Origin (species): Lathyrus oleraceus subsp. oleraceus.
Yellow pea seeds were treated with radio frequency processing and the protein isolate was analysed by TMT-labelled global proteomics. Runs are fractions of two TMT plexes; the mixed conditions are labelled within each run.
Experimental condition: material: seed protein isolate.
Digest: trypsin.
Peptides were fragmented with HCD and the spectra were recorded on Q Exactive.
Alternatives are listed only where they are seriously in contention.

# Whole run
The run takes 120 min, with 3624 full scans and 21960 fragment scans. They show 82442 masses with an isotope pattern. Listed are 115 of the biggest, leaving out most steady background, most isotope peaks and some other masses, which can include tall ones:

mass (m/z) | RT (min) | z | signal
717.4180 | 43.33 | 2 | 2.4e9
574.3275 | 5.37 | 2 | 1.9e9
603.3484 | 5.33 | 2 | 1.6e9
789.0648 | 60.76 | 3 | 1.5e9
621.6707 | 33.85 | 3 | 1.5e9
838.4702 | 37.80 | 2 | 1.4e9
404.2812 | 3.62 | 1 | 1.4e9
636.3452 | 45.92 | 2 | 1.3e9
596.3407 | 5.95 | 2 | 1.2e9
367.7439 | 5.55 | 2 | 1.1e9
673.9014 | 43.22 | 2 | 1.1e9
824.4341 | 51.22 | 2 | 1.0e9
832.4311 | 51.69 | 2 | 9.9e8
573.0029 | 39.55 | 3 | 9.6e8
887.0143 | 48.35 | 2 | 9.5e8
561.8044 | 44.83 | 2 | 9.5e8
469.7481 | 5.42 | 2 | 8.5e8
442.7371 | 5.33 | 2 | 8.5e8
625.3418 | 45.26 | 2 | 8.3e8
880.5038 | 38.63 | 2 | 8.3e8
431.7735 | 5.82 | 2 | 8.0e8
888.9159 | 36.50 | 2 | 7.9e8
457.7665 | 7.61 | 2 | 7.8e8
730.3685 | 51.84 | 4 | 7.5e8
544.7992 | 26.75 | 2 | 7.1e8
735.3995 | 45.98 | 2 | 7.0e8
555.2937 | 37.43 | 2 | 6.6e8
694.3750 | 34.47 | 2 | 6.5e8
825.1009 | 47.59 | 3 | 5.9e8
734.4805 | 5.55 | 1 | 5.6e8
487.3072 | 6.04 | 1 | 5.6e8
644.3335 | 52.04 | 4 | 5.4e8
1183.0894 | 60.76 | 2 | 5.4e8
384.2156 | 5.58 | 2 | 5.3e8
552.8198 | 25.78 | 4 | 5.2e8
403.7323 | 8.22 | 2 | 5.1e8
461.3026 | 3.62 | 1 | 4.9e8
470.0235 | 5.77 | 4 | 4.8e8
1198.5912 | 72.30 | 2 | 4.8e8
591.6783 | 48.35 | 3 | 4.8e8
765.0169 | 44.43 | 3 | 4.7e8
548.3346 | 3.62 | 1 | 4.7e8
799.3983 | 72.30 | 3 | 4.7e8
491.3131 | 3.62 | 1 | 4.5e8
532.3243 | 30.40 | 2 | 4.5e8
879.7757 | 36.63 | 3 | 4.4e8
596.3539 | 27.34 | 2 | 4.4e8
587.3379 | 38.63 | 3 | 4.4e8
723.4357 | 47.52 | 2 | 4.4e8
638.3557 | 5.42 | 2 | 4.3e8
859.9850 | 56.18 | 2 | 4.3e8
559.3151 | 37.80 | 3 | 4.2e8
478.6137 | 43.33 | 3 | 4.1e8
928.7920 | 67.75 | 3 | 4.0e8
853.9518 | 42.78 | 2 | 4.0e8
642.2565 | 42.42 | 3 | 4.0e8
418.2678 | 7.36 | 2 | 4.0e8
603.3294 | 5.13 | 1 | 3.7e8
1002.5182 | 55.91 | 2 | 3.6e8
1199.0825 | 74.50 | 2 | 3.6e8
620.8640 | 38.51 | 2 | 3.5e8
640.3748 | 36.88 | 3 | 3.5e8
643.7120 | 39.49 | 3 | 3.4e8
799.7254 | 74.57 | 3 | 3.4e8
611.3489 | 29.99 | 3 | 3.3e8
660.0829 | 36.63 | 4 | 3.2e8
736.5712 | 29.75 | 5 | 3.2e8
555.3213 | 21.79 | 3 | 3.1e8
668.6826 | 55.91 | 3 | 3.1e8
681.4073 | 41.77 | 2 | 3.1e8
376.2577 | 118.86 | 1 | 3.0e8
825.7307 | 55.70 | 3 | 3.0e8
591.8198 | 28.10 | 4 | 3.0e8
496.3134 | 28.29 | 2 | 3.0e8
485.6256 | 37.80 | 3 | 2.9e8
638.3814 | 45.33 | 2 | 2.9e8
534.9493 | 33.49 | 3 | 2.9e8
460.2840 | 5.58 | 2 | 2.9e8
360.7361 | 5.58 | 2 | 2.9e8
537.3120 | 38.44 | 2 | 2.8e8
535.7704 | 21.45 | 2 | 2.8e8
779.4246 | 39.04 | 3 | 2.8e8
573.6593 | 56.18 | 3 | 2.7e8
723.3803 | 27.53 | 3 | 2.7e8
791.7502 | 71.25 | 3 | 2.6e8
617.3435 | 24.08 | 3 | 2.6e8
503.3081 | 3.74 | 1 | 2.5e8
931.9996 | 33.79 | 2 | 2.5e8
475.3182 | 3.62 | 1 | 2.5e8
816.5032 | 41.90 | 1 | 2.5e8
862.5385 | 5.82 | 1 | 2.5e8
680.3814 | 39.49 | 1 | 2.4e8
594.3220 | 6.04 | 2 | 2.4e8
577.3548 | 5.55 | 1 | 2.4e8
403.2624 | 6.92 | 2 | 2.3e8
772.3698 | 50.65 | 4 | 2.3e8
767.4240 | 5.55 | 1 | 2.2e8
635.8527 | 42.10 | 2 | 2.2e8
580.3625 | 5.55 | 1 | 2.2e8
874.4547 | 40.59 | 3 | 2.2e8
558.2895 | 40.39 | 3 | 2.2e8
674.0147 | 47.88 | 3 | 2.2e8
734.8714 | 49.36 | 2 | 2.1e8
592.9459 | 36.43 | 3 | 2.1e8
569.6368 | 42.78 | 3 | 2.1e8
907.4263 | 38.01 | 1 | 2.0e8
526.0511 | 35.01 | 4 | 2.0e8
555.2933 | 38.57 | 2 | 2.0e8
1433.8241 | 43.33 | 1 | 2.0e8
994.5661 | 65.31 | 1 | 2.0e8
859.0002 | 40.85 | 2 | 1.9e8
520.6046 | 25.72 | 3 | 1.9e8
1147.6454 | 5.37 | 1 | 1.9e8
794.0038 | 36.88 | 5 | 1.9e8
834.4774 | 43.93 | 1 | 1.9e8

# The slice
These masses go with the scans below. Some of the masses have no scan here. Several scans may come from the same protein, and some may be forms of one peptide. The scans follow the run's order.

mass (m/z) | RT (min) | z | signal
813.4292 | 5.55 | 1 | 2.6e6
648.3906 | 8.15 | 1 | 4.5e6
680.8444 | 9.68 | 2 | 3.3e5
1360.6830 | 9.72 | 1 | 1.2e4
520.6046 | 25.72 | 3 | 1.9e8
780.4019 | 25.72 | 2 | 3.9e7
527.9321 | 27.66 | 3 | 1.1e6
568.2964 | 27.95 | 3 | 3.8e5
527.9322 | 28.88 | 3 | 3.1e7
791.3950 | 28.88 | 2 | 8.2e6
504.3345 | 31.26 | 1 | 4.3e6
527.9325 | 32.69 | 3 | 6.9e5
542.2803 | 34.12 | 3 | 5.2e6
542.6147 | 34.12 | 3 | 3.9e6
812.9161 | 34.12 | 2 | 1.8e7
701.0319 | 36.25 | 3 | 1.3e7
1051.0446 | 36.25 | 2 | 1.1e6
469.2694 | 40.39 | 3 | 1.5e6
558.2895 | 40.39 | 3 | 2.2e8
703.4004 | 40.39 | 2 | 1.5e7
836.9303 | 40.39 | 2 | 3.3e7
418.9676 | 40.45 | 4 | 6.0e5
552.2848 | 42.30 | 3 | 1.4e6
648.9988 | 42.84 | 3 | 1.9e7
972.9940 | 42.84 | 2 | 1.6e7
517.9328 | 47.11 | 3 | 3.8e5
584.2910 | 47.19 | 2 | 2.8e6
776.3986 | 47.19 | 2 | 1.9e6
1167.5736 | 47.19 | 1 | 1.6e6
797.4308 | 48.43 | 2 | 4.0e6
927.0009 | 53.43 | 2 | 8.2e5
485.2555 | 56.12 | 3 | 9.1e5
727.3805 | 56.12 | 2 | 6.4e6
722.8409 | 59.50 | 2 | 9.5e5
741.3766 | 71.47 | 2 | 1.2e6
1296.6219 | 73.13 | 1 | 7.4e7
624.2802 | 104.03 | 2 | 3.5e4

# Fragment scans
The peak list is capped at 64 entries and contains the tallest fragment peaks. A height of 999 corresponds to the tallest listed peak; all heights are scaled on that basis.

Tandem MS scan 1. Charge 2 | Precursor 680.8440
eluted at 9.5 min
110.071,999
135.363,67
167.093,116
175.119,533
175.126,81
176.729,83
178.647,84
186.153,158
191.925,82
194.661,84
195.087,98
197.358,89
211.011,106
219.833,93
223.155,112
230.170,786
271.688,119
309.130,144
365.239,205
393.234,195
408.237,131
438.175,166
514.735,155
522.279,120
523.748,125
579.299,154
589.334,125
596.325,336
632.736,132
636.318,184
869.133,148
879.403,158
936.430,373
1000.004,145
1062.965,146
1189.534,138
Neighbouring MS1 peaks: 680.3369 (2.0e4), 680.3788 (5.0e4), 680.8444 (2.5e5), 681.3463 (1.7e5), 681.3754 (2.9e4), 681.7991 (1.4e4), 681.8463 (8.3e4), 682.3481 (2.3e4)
Top candidate: [TMT6plex]-YENENGHIR
Reliability: very high
Lower-ranked matches: none
Peak assignments: 175.119 y1, 596.325 y5, 393.234 b1, 522.279 b2, 636.318 b3, 879.403 b5, 936.430 b6, 408.237 y3-NH3, 579.299 y5-NH3, 365.239 a1, 167.093 internal GH-CO, 195.087 internal GH, 309.130 internal NGH, 438.175 internal ENGH, 110.071 imm. H, 230.170 whole tag

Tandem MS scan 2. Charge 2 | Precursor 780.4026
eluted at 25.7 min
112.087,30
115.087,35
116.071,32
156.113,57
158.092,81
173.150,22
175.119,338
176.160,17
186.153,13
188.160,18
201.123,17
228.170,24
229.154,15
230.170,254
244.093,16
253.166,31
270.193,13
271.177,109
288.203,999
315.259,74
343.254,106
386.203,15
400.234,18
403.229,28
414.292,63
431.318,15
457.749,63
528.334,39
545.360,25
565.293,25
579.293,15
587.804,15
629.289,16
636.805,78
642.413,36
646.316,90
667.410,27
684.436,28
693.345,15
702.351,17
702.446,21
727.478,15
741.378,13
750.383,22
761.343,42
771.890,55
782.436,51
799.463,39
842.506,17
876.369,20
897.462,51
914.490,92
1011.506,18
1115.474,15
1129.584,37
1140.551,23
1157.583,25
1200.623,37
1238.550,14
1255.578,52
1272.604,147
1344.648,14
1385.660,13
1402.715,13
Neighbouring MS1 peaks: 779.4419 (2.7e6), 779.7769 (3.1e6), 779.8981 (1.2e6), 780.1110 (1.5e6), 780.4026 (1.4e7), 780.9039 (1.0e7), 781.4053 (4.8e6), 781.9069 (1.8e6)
Top candidate: [TMT6plex]-LANRDDNEDLR
Reliability: very high
Lower-ranked matches: none
Peak assignments: 175.119 y1, 288.203 y2, 403.229 y3, 646.316 y5, 761.343 y6, 876.369 y7, 343.254 b1, 414.292 b2, 528.334 b3, 684.436 b4, 799.463 b5, 400.234 b5(2+), 914.490 b6, 457.749 b6(2+), 1157.583 b8, 579.293 b8(2+), 1272.604 b9, 636.805 b9(2+), 693.345 b10(2+), 158.092 y1-NH3, 270.193 y2-H2O, 271.177 y2-NH3, 386.203 y3-NH3, 629.289 y5-NH3, 667.410 b4-NH3, 782.436 b5-NH3, 897.462 b6-NH3, 1011.506 b7-NH3, 1140.551 b8-NH3, 1255.578 b9-NH3, 315.259 a1, 1129.584 a8, 771.890 precursor-NH3(2+), 244.093 internal NE, 112.087 imm. R-NH3, 230.170 whole tag

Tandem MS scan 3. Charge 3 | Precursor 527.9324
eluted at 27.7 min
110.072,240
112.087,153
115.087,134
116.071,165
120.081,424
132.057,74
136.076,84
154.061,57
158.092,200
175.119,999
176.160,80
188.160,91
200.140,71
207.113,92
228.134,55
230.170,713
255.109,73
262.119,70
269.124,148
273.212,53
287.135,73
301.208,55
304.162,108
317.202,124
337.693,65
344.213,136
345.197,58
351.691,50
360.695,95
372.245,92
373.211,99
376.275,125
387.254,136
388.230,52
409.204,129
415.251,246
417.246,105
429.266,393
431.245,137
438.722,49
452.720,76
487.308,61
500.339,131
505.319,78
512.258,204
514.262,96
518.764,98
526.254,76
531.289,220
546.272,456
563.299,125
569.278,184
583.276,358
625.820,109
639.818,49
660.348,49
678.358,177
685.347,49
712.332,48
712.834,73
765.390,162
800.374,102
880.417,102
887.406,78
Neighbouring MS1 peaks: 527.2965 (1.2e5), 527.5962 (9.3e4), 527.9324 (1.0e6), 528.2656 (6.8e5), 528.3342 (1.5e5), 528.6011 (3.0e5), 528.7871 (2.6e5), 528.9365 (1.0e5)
Top candidate: [TMT6plex]-SNDRN[Deamidated]SFNLER
Reliability: very high
Lower-ranked matches: none
Peak assignments: 175.119 y1, 304.162 y2, 417.246 y3, 531.289 y4, 678.358 y5, 765.390 y6, 880.417 y7, 518.764 y8(2+), 317.202 b1, 431.245 b2, 546.272 b3, 351.691 b4(2+), 409.204 b5(2+), 452.720 b6(2+), 526.254 b7(2+), 583.276 b8(2+), 639.818 b9(2+), 158.092 y1-NH3, 287.135 y2-NH3, 514.262 y4-NH3, 660.348 y5-H2O, 685.347 b4-NH3, 800.374 b5-NH3, 887.406 b6-NH3, 200.140 internal NL-CO, 228.134 internal NL, 262.119 internal FN, 112.087 imm. R-NH3, 120.081 imm. F, 230.170 whole tag

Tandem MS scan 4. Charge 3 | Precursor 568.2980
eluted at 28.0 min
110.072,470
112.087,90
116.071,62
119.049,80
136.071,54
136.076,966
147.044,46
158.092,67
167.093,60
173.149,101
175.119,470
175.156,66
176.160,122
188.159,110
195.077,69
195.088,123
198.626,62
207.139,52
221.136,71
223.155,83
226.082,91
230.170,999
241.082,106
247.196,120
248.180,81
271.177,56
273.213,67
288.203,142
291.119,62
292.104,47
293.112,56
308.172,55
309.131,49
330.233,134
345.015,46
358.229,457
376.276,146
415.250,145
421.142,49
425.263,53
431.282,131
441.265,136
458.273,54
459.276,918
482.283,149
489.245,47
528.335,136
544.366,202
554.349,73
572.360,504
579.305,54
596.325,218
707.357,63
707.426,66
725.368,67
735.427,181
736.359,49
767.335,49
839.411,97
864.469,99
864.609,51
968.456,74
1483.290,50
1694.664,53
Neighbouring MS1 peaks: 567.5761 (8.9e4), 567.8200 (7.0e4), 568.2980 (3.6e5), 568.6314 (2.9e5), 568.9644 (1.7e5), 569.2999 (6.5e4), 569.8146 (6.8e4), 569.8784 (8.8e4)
Compared with scan 1, this peptide measures about 342.20 Da heavier. Shared peaks include that scan's y1 and y5. Moved by the same mass: that scan's b1 to 735.427 (b4 here), b2 to 864.469 (b5 here).
Top candidate: [TMT6plex]-QTLYENENGHIR
Reliability: very high
Lower-ranked matches: none
Peak assignments: 175.119 y1, 288.203 y2, 425.263 y3, 482.283 y4, 596.325 y5, 725.368 y6, 839.411 y7, 968.456 y8, 358.229 b1, 459.276 b2, 572.360 b3, 735.427 b4, 864.469 b5, 158.092 y1-NH3, 271.177 y2-NH3, 579.305 y5-NH3, 707.357 y6-H2O, 441.265 b2-H2O, 554.349 b3-H2O, 330.233 a1, 431.282 a2, 544.366 a3, 707.426 a4, 167.093 internal GH-CO, 195.088 internal GH, 293.112 internal YE, 308.172 internal GHI, 309.131 internal NGH, 110.072 imm. H, 112.087 imm. R-NH3, 136.076 imm. Y, 230.170 whole tag

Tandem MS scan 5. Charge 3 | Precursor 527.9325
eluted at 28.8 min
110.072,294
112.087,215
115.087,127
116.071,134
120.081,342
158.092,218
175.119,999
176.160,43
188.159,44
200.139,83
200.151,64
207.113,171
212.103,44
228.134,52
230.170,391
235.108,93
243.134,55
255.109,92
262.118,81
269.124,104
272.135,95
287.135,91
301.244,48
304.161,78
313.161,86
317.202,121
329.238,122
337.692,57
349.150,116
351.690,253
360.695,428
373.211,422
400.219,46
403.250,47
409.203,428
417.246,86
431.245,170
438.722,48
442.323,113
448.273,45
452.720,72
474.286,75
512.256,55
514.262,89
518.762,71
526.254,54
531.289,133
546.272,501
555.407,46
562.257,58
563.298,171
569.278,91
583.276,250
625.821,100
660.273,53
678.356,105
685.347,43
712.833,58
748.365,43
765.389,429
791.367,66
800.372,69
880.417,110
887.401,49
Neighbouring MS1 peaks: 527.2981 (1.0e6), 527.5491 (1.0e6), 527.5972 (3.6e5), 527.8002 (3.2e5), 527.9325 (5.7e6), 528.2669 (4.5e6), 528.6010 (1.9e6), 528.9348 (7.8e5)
The same precursor as scan 3. Shared peaks include scan 3's y1, y2, y3, y4, y5, y6, y7 and y8(2+).
Top candidate: [TMT6plex]-SNDRN[Deamidated]SFNLER
Reliability: very high
Lower-ranked matches: none
Peak assignments: 175.119 y1, 304.161 y2, 417.246 y3, 531.289 y4, 678.356 y5, 765.389 y6, 880.417 y7, 518.762 y8(2+), 317.202 b1, 431.245 b2, 546.272 b3, 351.690 b4(2+), 409.203 b5(2+), 452.720 b6(2+), 526.254 b7(2+), 583.276 b8(2+), 158.092 y1-NH3, 287.135 y2-NH3, 400.219 y3-NH3, 514.262 y4-NH3, 748.365 y6-NH3, 685.347 b4-NH3, 800.372 b5-NH3, 887.401 b6-NH3, 403.250 a2, 200.139 internal NL-CO, 207.113 internal SF-CO, 228.134 internal NL, 235.108 internal SF, 243.134 internal LE, 262.118 internal FN, 272.135 internal DR, 349.150 internal SFN, 112.087 imm. R-NH3, 120.081 imm. F, 230.170 whole tag

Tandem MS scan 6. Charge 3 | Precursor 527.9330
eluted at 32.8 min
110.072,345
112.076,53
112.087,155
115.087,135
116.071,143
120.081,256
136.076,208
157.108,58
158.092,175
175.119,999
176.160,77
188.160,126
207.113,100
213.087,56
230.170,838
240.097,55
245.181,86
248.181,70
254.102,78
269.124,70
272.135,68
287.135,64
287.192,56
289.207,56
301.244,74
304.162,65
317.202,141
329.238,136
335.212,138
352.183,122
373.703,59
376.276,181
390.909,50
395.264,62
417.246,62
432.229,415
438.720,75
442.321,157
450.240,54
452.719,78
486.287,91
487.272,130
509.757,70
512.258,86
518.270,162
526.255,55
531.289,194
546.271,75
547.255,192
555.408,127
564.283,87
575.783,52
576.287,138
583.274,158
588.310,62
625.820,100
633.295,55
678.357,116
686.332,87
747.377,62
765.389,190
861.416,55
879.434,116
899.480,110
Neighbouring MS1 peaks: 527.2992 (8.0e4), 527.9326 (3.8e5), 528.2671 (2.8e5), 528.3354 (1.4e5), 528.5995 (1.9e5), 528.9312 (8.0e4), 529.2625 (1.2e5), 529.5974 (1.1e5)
Same precursor as scan 5, but 4 min later. A modification may sit on another residue here, which would move the fragments between the two sites. The peaks in common include scan 5's b7(2+), b8(2+), y1, y2, y3, y4, y5 and y6.
Top candidate: [TMT6plex]-SN[Deamidated]DRNSFNLER
Reliability: very high
Lower-ranked matches: none
Peak assignments: 175.119 y1, 304.162 y2, 417.246 y3, 531.289 y4, 678.357 y5, 765.389 y6, 879.434 y7, 518.270 y8(2+), 575.783 y9(2+), 633.295 y10(2+), 317.202 b1, 432.229 b2, 547.255 b3, 352.183 b4(2+), 452.719 b6(2+), 526.255 b7(2+), 583.274 b8(2+), 157.108 y1-H2O, 158.092 y1-NH3, 287.135 y2-NH3, 747.377 y6-H2O, 861.416 y7-H2O, 509.757 y8-NH3(2+), 686.332 b4-NH3, 289.207 a1, 272.135 internal DR, 112.087 imm. R-NH3, 120.081 imm. F, 230.170 whole tag

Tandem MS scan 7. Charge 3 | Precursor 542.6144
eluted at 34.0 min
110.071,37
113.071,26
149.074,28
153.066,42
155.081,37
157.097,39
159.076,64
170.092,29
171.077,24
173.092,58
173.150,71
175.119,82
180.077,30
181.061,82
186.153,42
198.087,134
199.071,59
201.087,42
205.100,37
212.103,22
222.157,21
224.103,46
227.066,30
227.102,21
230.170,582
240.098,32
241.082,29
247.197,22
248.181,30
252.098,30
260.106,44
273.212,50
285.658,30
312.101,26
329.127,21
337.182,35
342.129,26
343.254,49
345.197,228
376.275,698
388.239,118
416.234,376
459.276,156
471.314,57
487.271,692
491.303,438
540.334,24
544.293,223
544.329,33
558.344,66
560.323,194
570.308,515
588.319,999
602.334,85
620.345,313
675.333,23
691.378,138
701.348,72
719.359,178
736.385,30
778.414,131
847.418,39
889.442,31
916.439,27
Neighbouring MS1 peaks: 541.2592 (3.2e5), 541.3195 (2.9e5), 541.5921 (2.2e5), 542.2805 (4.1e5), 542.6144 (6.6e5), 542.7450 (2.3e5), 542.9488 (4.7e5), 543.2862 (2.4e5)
Top candidate: [TMT6plex]-DAATMQSAEDK[TMT6plex] as its M+1 isotope
Reliability: very high
Lower-ranked matches: none
Peak assignments: 376.275 y1, 491.303 y2, 620.345 y3, 691.378 y4, 778.414 y5, 345.197 b1, 416.234 b2, 487.271 b3, 588.319 b4, 719.359 b5, 847.418 b6, 602.334 y3-H2O, 889.442 y6-NH3, 570.308 b4-H2O, 701.348 b5-H2O, 916.439 b7-H2O, 388.239 a2, 459.276 a3, 560.323 a4, 155.081 internal AT-H2O, 159.076 internal SA, 173.092 internal AT, 201.087 internal AE, 260.106 internal MQ, 230.170 whole tag

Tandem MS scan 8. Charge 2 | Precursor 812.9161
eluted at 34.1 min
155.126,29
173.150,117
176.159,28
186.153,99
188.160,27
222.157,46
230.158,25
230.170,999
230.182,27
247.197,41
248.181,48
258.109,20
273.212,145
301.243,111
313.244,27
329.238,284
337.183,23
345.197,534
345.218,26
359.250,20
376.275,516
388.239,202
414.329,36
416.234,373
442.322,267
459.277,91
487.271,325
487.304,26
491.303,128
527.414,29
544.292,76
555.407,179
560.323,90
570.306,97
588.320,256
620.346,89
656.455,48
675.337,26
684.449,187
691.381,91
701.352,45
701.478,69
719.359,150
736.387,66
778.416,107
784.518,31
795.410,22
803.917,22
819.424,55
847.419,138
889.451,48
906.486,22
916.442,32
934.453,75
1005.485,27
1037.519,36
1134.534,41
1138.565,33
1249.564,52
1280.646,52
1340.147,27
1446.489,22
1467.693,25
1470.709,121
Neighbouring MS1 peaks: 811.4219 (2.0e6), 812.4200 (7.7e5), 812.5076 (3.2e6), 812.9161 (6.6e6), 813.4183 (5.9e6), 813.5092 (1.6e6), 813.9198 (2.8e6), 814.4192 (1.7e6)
Top candidate: [TMT6plex]-DAATMQSAEDK[TMT6plex]
Reliability: very high
Lower-ranked matches: none
Peak assignments: 376.275 y1, 491.303 y2, 620.346 y3, 691.381 y4, 778.416 y5, 906.486 y6, 1037.519 y7, 1138.565 y8, 1280.646 y10, 345.197 b1, 416.234 b2, 487.271 b3, 588.320 b4, 719.359 b5, 847.419 b6, 934.453 b7, 1005.485 b8, 1134.534 b9, 1249.564 b10, 359.250 y1-NH3, 889.451 y6-NH3, 570.306 b4-H2O, 701.352 b5-H2O, 916.442 b7-H2O, 388.239 a2, 459.277 a3, 560.323 a4, 819.424 a6, 803.917 precursor-H2O(2+), 230.170 whole tag

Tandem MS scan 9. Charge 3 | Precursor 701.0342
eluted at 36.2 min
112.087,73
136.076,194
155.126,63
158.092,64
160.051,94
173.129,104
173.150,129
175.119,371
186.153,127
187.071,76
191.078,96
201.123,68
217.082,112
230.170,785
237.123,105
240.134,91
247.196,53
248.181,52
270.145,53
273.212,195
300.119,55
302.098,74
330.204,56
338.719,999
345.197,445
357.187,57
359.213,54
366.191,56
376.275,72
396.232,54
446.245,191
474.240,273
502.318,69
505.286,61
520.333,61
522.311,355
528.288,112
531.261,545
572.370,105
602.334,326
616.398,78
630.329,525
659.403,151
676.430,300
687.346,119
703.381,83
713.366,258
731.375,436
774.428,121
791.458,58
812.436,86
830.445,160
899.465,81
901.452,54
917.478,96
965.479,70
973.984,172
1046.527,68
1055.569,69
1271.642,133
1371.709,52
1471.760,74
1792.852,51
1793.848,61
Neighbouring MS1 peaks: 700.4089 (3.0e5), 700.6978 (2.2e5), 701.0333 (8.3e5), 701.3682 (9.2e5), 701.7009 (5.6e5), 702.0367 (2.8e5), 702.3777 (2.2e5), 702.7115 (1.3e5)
Top candidate: [TMT6plex]-DEGVTVSETYDSGK[TMT6plex]R
Reliability: very high
Lower-ranked matches: none
Peak assignments: 175.119 y1, 676.430 y4, 338.719 y4(2+), 791.458 y5, 396.232 y5(2+), 1055.569 y7, 528.288 y7(2+), 1271.642 y9, 1471.760 y11, 345.197 b1, 474.240 b2, 531.261 b3, 630.329 b4, 731.375 b5, 830.445 b6, 917.478 b7, 1046.527 b8, 158.092 y1-NH3, 572.370 y3-NH3, 659.403 y4-NH3, 330.204 y4-NH3(2+), 774.428 y5-NH3, 713.366 b5-H2O, 812.436 b6-H2O, 899.465 b7-H2O, 446.245 a2, 602.334 a4, 703.381 a5, 173.129 internal VT-CO, 187.071 internal EG, 201.123 internal VT, 217.082 internal SE, 502.318 internal SGK[TMT6plex], 112.087 imm. R-NH3, 136.076 imm. Y, 230.170 whole tag

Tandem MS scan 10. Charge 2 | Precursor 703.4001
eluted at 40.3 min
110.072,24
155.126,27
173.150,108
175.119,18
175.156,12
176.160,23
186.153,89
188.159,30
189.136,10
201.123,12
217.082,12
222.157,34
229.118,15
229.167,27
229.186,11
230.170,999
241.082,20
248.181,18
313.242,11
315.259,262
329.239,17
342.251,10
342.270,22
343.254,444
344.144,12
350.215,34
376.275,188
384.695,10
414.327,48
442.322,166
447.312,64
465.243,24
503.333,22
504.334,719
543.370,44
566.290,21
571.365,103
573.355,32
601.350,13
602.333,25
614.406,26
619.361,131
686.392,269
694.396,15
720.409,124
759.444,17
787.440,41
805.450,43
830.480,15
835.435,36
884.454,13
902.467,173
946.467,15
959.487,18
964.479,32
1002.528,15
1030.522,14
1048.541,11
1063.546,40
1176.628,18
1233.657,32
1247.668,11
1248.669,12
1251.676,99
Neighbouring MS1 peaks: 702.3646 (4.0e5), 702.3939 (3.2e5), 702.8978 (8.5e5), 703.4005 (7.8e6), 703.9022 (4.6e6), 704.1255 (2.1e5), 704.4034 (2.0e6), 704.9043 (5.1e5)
Top candidate: [TMT6plex]-LVEDTN[Deamidated]GAK[TMT6plex]
Reliability: very high
Lower-ranked matches: none
Peak assignments: 376.275 y1, 447.312 y2, 504.334 y3, 619.361 y4, 720.409 y5, 835.435 y6, 964.479 y7, 1063.546 y8, 343.254 b1, 442.322 b2, 571.365 b3, 686.392 b4, 787.440 b5, 902.467 b6, 959.487 b7, 1030.522 b8, 601.350 y4-H2O, 602.333 y4-NH3, 946.467 y7-H2O, 884.454 b6-H2O, 315.259 a1, 414.327 a2, 543.370 a3, 759.444 a5, 1002.528 a8, 694.396 precursor-H2O(2+), 201.123 internal VE-CO, 217.082 internal DT, 229.118 internal VE, 344.144 internal VED, 230.170 whole tag

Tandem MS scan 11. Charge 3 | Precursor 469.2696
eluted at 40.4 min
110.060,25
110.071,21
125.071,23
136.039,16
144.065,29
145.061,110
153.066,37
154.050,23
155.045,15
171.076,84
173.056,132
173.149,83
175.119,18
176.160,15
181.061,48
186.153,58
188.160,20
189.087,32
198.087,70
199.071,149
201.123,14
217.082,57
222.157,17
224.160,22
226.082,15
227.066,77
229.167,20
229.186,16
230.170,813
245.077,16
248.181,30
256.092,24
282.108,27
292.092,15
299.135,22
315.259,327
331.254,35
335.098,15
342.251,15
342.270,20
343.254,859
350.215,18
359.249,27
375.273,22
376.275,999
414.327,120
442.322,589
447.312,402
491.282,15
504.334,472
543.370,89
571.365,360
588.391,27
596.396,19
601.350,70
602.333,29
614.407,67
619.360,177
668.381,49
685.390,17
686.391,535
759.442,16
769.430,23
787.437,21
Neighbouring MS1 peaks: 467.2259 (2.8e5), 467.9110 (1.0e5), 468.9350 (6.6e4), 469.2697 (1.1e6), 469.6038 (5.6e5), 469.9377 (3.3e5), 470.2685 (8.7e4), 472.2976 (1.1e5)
The same neutral mass as scan 10, in a different charge state and at about the same time. Recurring here: that scan's b2, b3, b4, b5, y1, y2, y3 and y4.
Top candidate: [TMT6plex]-LVEDTN[Deamidated]GAK[TMT6plex]
Reliability: very high
Lower-ranked matches: none
Peak assignments: 376.275 y1, 447.312 y2, 224.160 y2(2+), 504.334 y3, 619.360 y4, 343.254 b1, 442.322 b2, 571.365 b3, 686.391 b4, 787.437 b5, 359.249 y1-NH3, 601.350 y4-H2O, 602.333 y4-NH3, 668.381 b4-H2O, 769.430 b5-H2O, 315.259 a1, 414.327 a2, 543.370 a3, 759.442 a5, 145.061 internal N[Deamidated]G-CO, 173.056 internal N[Deamidated]G, 189.087 internal DT-CO, 199.071 internal DT-H2O, 217.082 internal DT, 227.066 internal ED-H2O, 245.077 internal ED, 230.170 whole tag

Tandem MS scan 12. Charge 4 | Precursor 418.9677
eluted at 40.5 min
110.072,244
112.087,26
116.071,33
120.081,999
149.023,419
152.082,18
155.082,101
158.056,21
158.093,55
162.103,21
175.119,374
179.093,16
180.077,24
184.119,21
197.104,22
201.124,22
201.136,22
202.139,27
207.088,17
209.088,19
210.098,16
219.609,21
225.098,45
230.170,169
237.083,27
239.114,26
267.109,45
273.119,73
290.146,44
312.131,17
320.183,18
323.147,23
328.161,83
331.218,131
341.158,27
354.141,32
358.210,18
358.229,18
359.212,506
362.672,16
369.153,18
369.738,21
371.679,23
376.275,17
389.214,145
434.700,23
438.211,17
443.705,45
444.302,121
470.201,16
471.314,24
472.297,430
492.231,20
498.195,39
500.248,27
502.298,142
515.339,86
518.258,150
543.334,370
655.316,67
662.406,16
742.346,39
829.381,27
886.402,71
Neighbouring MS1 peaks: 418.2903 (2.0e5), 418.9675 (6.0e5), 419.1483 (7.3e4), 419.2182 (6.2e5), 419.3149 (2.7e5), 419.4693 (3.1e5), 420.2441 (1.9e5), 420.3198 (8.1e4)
Top candidate: [TMT6plex]-ELAFPGSSHEVDR
Reliability: very high
Lower-ranked matches: none
Peak assignments: 175.119 y1, 290.146 y2, 389.214 y3, 518.258 y4, 655.316 y5, 328.161 y5(2+), 742.346 y6, 371.679 y6(2+), 829.381 y7, 886.402 y8, 443.705 y8(2+), 492.231 y9(2+), 359.212 b1, 472.297 b2, 543.334 b3, 158.093 y1-NH3, 273.119 y2-NH3, 500.248 y4-H2O, 362.672 y6-H2O(2+), 434.700 y8-H2O(2+), 331.218 a1, 444.302 a2, 515.339 a3, 155.082 internal PG, 197.104 internal SH-CO, 207.088 internal SH-H2O, 225.098 internal SH, 239.114 internal HE-CO, 267.109 internal HE, 312.131 internal SSH, 354.141 internal SHE, 369.153 internal GSSH, 110.072 imm. H, 112.087 imm. R-NH3, 120.081 imm. F, 230.170 whole tag

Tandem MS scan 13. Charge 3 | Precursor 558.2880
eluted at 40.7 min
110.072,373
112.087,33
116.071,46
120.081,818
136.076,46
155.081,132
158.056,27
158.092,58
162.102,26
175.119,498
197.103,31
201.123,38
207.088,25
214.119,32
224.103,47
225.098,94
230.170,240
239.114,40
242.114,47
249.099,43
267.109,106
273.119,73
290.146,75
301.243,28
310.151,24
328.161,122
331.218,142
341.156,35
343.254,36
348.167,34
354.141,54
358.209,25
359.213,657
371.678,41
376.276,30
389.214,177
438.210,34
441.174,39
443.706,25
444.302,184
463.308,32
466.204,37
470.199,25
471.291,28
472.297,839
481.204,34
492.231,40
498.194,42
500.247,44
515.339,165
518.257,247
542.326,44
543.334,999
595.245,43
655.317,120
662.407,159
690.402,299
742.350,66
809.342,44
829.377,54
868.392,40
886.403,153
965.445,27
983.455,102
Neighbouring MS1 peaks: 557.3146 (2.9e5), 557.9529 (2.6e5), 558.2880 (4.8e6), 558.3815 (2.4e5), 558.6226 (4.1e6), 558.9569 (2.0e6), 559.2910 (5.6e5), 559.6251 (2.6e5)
Same neutral mass as scan 12, in a different charge state and at about the same time. The peaks in common include scan 12's y5, y5(2+), y6, y6(2+), y7, y8, y8(2+) and y9(2+).
Top candidate: [TMT6plex]-ELAFPGSSHEVDR
Reliability: very high
Lower-ranked matches: none
Peak assignments: 175.119 y1, 290.146 y2, 389.214 y3, 518.257 y4, 655.317 y5, 328.161 y5(2+), 742.350 y6, 371.678 y6(2+), 829.377 y7, 886.403 y8, 443.706 y8(2+), 983.455 y9, 492.231 y9(2+), 359.213 b1, 472.297 b2, 543.334 b3, 690.402 b4, 158.092 y1-NH3, 273.119 y2-NH3, 500.247 y4-H2O, 868.392 y8-H2O, 965.445 y9-H2O, 331.218 a1, 444.302 a2, 515.339 a3, 662.407 a4, 155.081 internal PG, 197.103 internal SH-CO, 207.088 internal SH-H2O, 224.103 internal PGS-H2O, 225.098 internal SH, 239.114 internal HE-CO, 242.114 internal PGS, 249.099 internal HE-H2O, 267.109 internal HE, 354.141 internal SHE, 441.174 internal SSHE, 466.204 internal PGSSH, 481.204 internal HEVD, 595.245 internal PGSSHE, 110.072 imm. H, 112.087 imm. R-NH3, 120.081 imm. F, 230.170 whole tag

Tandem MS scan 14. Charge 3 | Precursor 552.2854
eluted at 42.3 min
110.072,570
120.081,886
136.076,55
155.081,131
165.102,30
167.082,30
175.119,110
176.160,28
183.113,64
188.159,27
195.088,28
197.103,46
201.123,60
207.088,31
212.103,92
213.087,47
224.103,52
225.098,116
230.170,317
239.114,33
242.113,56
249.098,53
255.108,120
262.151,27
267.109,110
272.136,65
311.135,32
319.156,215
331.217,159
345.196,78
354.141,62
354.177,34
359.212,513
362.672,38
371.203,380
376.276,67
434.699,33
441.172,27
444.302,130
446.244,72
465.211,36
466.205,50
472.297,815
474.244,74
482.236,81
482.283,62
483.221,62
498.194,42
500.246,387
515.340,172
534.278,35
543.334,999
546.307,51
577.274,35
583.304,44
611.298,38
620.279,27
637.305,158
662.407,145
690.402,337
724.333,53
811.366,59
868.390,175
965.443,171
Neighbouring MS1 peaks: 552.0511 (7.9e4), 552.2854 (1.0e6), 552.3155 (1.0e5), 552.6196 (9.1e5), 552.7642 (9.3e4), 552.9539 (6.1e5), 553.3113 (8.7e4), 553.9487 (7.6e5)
Relative to scan 12, this peptide measures about 18.01 Da lighter. Recurring here: that scan's b1, b2, b3 and y1. Moved by the same mass, divided by the ion's charge: scan 12's y2 to 272.136, y3 to 371.203, y4 to 500.246, y5 to 637.305, y5(2+) to 319.156.
Top candidate: [TMT6plex]-ELAFPGSSHEVD[Dehydrated]R
Reliability: high
Lower-ranked matches: none
Peak assignments: 175.119 y1, 272.136 y2, 371.203 y3, 500.246 y4, 637.305 y5, 319.156 y5(2+), 724.333 y6, 362.672 y6(2+), 811.366 y7, 868.390 y8, 434.699 y8(2+), 965.443 y9, 483.221 y9(2+), 359.212 b1, 472.297 b2, 543.334 b3, 690.402 b4, 255.108 y2-NH3, 354.177 y3-NH3, 482.236 y4-H2O, 242.113 y4-NH3(2+), 620.279 y5-NH3, 331.217 a1, 444.302 a2, 515.340 a3, 662.407 a4, 155.081 internal PG, 197.103 internal SH-CO, 207.088 internal SH-H2O, 225.098 internal SH, 239.114 internal HE-CO, 249.098 internal HE-H2O, 267.109 internal HE, 354.141 internal SHE, 441.172 internal SSHE, 466.205 internal PGSSH, 110.072 imm. H, 120.081 imm. F, 230.170 whole tag

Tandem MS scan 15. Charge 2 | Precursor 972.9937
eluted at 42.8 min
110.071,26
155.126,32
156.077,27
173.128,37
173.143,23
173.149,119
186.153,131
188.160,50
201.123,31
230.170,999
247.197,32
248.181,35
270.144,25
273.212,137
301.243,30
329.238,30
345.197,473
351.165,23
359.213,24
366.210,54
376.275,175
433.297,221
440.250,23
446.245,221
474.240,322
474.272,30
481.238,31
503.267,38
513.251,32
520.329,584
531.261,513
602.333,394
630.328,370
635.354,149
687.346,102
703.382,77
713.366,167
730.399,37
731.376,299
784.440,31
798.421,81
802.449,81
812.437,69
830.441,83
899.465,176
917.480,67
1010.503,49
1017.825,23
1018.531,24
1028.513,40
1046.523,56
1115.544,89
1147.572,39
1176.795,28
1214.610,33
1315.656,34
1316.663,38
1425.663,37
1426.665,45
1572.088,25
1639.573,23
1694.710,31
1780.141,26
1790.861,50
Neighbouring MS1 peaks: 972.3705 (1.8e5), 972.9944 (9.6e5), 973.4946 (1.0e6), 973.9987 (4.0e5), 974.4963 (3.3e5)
Against scan 9, the neutral mass is about 156.11 Da lighter. The peaks in common include scan 9's b1, b2, b3, b4, b5, b6, b7 and b8. Moved by the same mass: that scan's y4 to 520.329 (y3 here), y5 to 635.354 (y4 here), y7 to 899.465 (y6 here), y9 to 1115.544 (y8 here), y11 to 1315.656 (y10 here).
Top candidate: [TMT6plex]-DEGVTVSETYDSGK[TMT6plex]
Reliability: very high
Lower-ranked matches: none
Peak assignments: 376.275 y1, 433.297 y2, 520.329 y3, 635.354 y4, 798.421 y5, 899.465 y6, 1028.513 y7, 1115.544 y8, 1214.610 y9, 1315.656 y10, 345.197 b1, 474.240 b2, 531.261 b3, 630.328 b4, 731.376 b5, 830.441 b6, 917.480 b7, 1046.523 b8, 1147.572 b9, 1425.663 b11, 1010.503 y7-H2O, 513.251 b3-H2O, 713.366 b5-H2O, 812.437 b6-H2O, 446.245 a2, 503.267 a3, 602.333 a4, 703.382 a5, 802.449 a6, 1018.531 a8, 173.128 internal VT-CO, 201.123 internal VT, 230.170 whole tag, 1316.663 y10+i, 1426.665 b11+i

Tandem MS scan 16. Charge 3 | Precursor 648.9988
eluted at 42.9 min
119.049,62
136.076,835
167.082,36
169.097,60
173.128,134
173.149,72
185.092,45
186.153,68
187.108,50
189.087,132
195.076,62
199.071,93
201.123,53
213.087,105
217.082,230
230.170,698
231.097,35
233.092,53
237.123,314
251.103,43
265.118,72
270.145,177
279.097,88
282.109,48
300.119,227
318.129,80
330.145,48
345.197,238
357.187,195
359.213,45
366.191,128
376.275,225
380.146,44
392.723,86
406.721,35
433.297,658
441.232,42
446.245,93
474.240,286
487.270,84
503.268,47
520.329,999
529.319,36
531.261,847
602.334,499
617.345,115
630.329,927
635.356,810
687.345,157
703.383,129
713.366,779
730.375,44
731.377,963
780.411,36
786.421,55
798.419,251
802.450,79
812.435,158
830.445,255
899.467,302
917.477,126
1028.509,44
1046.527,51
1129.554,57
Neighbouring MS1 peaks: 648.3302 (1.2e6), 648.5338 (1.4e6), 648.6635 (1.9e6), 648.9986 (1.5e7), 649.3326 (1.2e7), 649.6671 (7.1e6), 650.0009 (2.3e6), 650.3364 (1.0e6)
Same neutral mass as scan 15, in a different charge state and at about the same time. Shared peaks include that scan's b8, y1, y2, y3, y4, y5, y6 and y7.
Top candidate: [TMT6plex]-DEGVTVSETYDSGK[TMT6plex]
Reliability: very high
Lower-ranked matches: none
Peak assignments: 376.275 y1, 433.297 y2, 520.329 y3, 635.356 y4, 798.419 y5, 899.467 y6, 1028.509 y7, 345.197 b1, 474.240 b2, 531.261 b3, 630.329 b4, 731.377 b5, 830.445 b6, 917.477 b7, 1046.527 b8, 617.345 y4-H2O, 780.411 y5-H2O, 441.232 y6-H2O(2+), 713.366 b5-H2O, 812.435 b6-H2O, 1129.554 b9-H2O, 446.245 a2, 503.268 a3, 602.334 a4, 703.383 a5, 802.450 a6, 169.097 internal VS-H2O, 173.128 internal VT-CO, 187.108 internal VS, 189.087 internal SE-CO, 199.071 internal SE-H2O, 201.123 internal VT, 213.087 internal ET-H2O, 217.082 internal SE, 231.097 internal ET, 237.123 internal TY-CO, 251.103 internal YD-CO, 265.118 internal TY, 279.097 internal YD, 300.119 internal SET-H2O, 318.129 internal SET, 380.146 internal TYD, 136.076 imm. Y, 230.170 whole tag

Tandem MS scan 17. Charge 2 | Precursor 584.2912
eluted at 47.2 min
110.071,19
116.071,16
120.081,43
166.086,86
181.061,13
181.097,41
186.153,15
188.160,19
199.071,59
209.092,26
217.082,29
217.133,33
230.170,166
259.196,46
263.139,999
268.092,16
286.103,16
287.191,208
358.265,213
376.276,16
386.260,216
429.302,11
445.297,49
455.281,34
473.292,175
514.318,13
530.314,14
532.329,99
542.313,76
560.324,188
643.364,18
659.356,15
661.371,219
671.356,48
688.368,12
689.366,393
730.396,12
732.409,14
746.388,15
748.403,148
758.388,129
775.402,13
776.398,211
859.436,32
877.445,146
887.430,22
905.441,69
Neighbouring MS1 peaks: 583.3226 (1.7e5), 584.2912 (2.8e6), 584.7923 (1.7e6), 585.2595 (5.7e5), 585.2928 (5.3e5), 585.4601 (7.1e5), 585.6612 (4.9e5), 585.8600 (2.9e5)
Top candidate: [TMT6plex]-GVSSESEPF
Reliability: very high
Lower-ranked matches: none
Peak assignments: 166.086 y1, 263.139 y2, 287.191 b1, 386.260 b2, 473.292 b3, 560.324 b4, 689.366 b5, 776.398 b6, 905.441 b7, 455.281 b3-H2O, 542.313 b4-H2O, 671.356 b5-H2O, 758.388 b6-H2O, 887.430 b7-H2O, 259.196 a1, 358.265 a2, 445.297 a3, 532.329 a4, 661.371 a5, 748.403 a6, 877.445 a7, 199.071 internal SE-H2O, 217.082 internal SE, 120.081 imm. F, 230.170 whole tag

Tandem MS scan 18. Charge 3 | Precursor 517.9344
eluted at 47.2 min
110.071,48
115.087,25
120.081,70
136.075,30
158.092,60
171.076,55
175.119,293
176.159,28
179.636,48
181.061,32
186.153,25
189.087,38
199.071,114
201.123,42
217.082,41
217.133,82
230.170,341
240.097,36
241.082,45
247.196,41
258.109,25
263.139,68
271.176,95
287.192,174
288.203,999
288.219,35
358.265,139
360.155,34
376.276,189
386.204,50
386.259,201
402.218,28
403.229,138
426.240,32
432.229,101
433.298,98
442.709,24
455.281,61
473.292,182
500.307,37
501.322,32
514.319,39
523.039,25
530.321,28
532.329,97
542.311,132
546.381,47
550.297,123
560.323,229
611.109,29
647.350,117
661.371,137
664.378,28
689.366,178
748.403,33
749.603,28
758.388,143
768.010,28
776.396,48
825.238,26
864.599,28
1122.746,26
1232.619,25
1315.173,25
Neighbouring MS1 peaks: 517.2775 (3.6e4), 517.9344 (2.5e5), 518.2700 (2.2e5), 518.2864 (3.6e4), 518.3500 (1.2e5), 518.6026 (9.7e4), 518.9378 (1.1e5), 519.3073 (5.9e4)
Against scan 17, the neutral mass is about 384.21 Da heavier. The peaks in common include that scan's b1, b2, b3, b4, b5 and b6. Shifted by that mass: scan 17's y1 to 550.297 (y4 here), y2 to 647.350 (y5 here).
Top candidate: [TMT6plex]-GVSSESEPFN[Deamidated]LR
Reliability: very high
Lower-ranked matches: none
Peak assignments: 175.119 y1, 288.203 y2, 403.229 y3, 550.297 y4, 647.350 y5, 287.192 b1, 386.259 b2, 473.292 b3, 560.323 b4, 689.366 b5, 776.396 b6, 158.092 y1-NH3, 271.176 y2-NH3, 386.204 y3-NH3, 455.281 b3-H2O, 542.311 b4-H2O, 758.388 b6-H2O, 358.265 a2, 532.329 a4, 661.371 a5, 748.403 a6, 189.087 internal SE-CO, 199.071 internal SE-H2O, 217.082 internal SE, 360.155 internal PFN[Deamidated], 120.081 imm. F, 230.170 whole tag

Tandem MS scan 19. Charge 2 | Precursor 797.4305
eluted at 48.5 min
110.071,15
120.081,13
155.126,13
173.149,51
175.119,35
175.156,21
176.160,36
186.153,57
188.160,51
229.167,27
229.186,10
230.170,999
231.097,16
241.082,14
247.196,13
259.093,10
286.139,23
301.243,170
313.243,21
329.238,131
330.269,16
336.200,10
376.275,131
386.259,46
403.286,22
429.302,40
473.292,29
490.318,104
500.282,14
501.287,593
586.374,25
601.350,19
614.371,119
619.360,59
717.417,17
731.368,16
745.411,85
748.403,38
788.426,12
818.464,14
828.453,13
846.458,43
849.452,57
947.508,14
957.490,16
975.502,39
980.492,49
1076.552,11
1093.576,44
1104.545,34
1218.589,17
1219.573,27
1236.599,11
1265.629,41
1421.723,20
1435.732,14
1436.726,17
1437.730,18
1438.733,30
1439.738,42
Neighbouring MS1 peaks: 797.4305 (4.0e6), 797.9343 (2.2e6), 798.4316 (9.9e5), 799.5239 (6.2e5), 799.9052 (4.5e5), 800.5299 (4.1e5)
Top candidate: [TMT6plex]-VGDIMTEENK[TMT6plex]
Reliability: very high
Lower-ranked matches: none
Peak assignments: 376.275 y1, 490.318 y2, 619.360 y3, 748.403 y4, 849.452 y5, 980.492 y6, 1093.576 y7, 1265.629 y9, 329.238 b1, 386.259 b2, 501.287 b3, 614.371 b4, 745.411 b5, 846.458 b6, 975.502 b7, 1104.545 b8, 1218.589 b9, 601.350 y3-H2O, 1076.552 y7-NH3, 828.453 b6-H2O, 957.490 b7-H2O, 301.243 a1, 473.292 a3, 586.374 a4, 717.417 a5, 818.464 a6, 947.508 a7, 788.426 precursor-H2O(2+), 231.097 internal TE, 241.082 internal EE-H2O, 259.093 internal EE, 286.139 internal GDI, 230.170 whole tag

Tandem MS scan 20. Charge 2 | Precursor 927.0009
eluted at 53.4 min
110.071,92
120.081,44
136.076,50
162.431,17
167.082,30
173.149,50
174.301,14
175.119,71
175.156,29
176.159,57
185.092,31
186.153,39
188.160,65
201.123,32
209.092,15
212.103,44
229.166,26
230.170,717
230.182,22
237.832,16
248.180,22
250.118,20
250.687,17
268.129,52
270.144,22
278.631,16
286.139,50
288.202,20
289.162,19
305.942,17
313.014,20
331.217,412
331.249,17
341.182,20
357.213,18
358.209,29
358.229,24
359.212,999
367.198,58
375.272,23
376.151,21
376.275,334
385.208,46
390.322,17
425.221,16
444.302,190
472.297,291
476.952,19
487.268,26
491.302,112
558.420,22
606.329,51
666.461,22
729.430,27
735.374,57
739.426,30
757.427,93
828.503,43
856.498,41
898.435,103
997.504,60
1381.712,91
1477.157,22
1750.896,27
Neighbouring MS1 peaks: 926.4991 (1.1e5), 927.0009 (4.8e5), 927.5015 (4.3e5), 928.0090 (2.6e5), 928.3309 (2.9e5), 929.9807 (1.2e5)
Top candidate: [TMT6plex]-EIPSTVVYEDDK[TMT6plex]
Reliability: very high
Lower-ranked matches: none
Peak assignments: 376.275 y1, 491.302 y2, 606.329 y3, 735.374 y4, 898.435 y5, 997.504 y6, 1381.712 y10, 359.212 b1, 472.297 b2, 757.427 b5, 856.498 b6, 331.217 a1, 444.302 a2, 729.430 a5, 828.503 a6, 167.082 internal PS-H2O, 185.092 internal PS, 201.123 internal TV, 268.129 internal PST-H2O, 286.139 internal PST, 385.208 internal PSTV, 136.076 imm. Y, 230.170 whole tag

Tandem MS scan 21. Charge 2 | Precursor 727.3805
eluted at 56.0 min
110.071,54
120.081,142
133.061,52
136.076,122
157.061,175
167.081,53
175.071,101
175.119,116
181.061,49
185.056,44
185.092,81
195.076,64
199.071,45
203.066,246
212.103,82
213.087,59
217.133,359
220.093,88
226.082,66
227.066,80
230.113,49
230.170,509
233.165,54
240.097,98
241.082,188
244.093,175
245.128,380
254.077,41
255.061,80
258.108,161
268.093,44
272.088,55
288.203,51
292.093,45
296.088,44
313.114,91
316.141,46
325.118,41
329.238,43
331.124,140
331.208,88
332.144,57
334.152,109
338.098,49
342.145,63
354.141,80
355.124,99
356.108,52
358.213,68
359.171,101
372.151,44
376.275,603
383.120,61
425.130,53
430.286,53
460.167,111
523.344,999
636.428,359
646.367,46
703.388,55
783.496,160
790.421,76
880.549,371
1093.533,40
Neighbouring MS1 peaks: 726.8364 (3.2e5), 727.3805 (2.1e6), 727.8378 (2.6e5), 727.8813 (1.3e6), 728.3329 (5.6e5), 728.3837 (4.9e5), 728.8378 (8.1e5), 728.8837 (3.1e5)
Top candidate: SDQENPFIFK[TMT6plex]
Reliability: very high
Lower-ranked matches: none
Peak assignments: 376.275 y1, 523.344 y2, 636.428 y3, 783.496 y4, 880.549 y5, 203.066 b2, 331.124 b3, 460.167 b4, 185.056 b2-H2O, 313.114 b3-H2O, 175.071 a2, 212.103 internal NP, 217.133 internal PF-CO, 230.113 internal QE-CO, 240.097 internal QE-H2O, 244.093 internal DQ, 245.128 internal PF, 258.108 internal QE, 354.141 internal QEN-H2O, 358.213 internal PFI, 359.171 internal NPF, 372.151 internal QEN, 120.081 imm. F, 230.170 whole tag

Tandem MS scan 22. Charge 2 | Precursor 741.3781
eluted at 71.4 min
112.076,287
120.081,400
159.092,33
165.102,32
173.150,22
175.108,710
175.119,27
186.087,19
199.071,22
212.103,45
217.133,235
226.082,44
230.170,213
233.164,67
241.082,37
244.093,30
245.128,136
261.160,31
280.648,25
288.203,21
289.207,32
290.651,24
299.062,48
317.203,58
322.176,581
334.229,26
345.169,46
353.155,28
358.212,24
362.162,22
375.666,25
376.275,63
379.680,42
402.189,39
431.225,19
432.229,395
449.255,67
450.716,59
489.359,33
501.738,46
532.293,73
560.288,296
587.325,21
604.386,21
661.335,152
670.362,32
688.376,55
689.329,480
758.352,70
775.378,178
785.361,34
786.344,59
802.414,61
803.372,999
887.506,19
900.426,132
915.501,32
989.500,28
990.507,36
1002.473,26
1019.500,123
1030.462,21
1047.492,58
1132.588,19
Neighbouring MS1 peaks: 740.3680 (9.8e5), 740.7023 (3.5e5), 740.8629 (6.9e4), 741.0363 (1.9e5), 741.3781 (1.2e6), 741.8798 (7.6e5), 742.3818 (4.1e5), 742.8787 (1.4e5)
Top candidate: not identified

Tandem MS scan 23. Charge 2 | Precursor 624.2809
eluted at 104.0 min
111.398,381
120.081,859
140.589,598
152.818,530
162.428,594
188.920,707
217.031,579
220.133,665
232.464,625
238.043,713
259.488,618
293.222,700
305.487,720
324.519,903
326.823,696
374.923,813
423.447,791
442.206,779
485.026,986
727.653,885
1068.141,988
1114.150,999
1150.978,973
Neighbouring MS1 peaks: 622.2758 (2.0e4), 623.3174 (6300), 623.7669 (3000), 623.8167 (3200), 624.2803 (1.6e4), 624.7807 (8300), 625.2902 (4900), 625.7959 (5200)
Top candidate: unassigned

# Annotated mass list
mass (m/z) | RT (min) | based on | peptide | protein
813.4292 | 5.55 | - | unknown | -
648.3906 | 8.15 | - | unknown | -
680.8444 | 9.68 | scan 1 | [TMT6plex]-YENENGHIR | vc-2
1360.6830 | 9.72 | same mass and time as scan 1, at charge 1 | [TMT6plex]-YENENGHIR | vc-2
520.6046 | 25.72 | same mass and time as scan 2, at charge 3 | [TMT6plex]-LANRDDNEDLR | vc-2
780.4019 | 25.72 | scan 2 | [TMT6plex]-LANRDDNEDLR | vc-2
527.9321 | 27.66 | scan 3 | [TMT6plex]-SNDRN[Deamidated]SFNLER | vc-2
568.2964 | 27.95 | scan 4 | [TMT6plex]-QTLYENENGHIR | vc-2
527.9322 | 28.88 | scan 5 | [TMT6plex]-SNDRN[Deamidated]SFNLER | vc-2
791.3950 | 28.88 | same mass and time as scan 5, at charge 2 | [TMT6plex]-SNDRN[Deamidated]SFNLER | vc-2
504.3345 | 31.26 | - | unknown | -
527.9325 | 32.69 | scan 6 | [TMT6plex]-SN[Deamidated]DRNSFNLER | vc-2
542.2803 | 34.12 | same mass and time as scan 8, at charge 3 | [TMT6plex]-DAATMQSAEDK[TMT6plex] | SMP domain-containing protein (A0A9D4X228)
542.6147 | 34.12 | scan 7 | [TMT6plex]-DAATMQSAEDK[TMT6plex] as its M+1 isotope | SMP domain-containing protein (A0A9D4X228)
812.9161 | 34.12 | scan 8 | [TMT6plex]-DAATMQSAEDK[TMT6plex] | SMP domain-containing protein (A0A9D4X228)
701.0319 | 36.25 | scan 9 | [TMT6plex]-DEGVTVSETYDSGK[TMT6plex]R | SMP domain-containing protein (A0A9D4X228)
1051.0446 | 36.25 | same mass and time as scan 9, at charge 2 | [TMT6plex]-DEGVTVSETYDSGK[TMT6plex]R | SMP domain-containing protein (A0A9D4X228)
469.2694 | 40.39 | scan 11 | [TMT6plex]-LVEDTN[Deamidated]GAK[TMT6plex] | SMP domain-containing protein (A0A9D4X228)
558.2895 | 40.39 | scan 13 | [TMT6plex]-ELAFPGSSHEVDR | a variant or close relative of vc-2
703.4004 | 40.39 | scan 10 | [TMT6plex]-LVEDTN[Deamidated]GAK[TMT6plex] | SMP domain-containing protein (A0A9D4X228)
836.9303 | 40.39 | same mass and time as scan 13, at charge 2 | [TMT6plex]-ELAFPGSSHEVDR | a variant or close relative of vc-2
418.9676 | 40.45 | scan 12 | [TMT6plex]-ELAFPGSSHEVDR | a variant or close relative of vc-2
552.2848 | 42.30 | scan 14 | [TMT6plex]-ELAFPGSSHEVD[Dehydrated]R | a variant or close relative of vc-2
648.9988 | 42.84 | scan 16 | [TMT6plex]-DEGVTVSETYDSGK[TMT6plex] | SMP domain-containing protein (A0A9D4X228)
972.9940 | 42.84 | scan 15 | [TMT6plex]-DEGVTVSETYDSGK[TMT6plex] | SMP domain-containing protein (A0A9D4X228)
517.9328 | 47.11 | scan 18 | [TMT6plex]-GVSSESEPFN[Deamidated]LR | a variant or close relative of vc-2
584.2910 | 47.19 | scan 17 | [TMT6plex]-GVSSESEPF | a variant or close relative of vc-2
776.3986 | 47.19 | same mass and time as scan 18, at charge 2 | [TMT6plex]-GVSSESEPFN[Deamidated]LR | a variant or close relative of vc-2
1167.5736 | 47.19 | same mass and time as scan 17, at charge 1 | [TMT6plex]-GVSSESEPF | a variant or close relative of vc-2
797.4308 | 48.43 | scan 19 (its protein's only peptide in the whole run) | [TMT6plex]-VGDIMTEENK[TMT6plex] | CBS domain-containing protein cbsx3 (A0A9D5B9J6) (rests on one peptide)
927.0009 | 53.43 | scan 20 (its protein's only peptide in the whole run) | [TMT6plex]-EIPSTVVYEDDK[TMT6plex] | Histidine triad nucleotide-binding protein 1 (A0A9D5GW15) (rests on one peptide)
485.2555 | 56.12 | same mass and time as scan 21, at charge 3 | SDQENPFIFK[TMT6plex] | vc-2
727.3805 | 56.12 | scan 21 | SDQENPFIFK[TMT6plex] | vc-2
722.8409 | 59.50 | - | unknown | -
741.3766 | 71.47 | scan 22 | unknown | -
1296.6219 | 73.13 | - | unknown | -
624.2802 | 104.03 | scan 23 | unknown | -

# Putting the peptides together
- Scans 1, 2, 3, 4, 5, 6, 12, 13, 14, 17, 18 and 21: 8 peptides of Vicilin 47k (vc-2, D3VNE2) or of its close relatives.
- Scans 7, 8, 9, 10, 11, 15 and 16: 4 peptides of SMP domain-containing protein (KIW84_056655, A0A9D4X228). These scans cover residues 35-45, 83-97 and 111-119 of its 125 residues.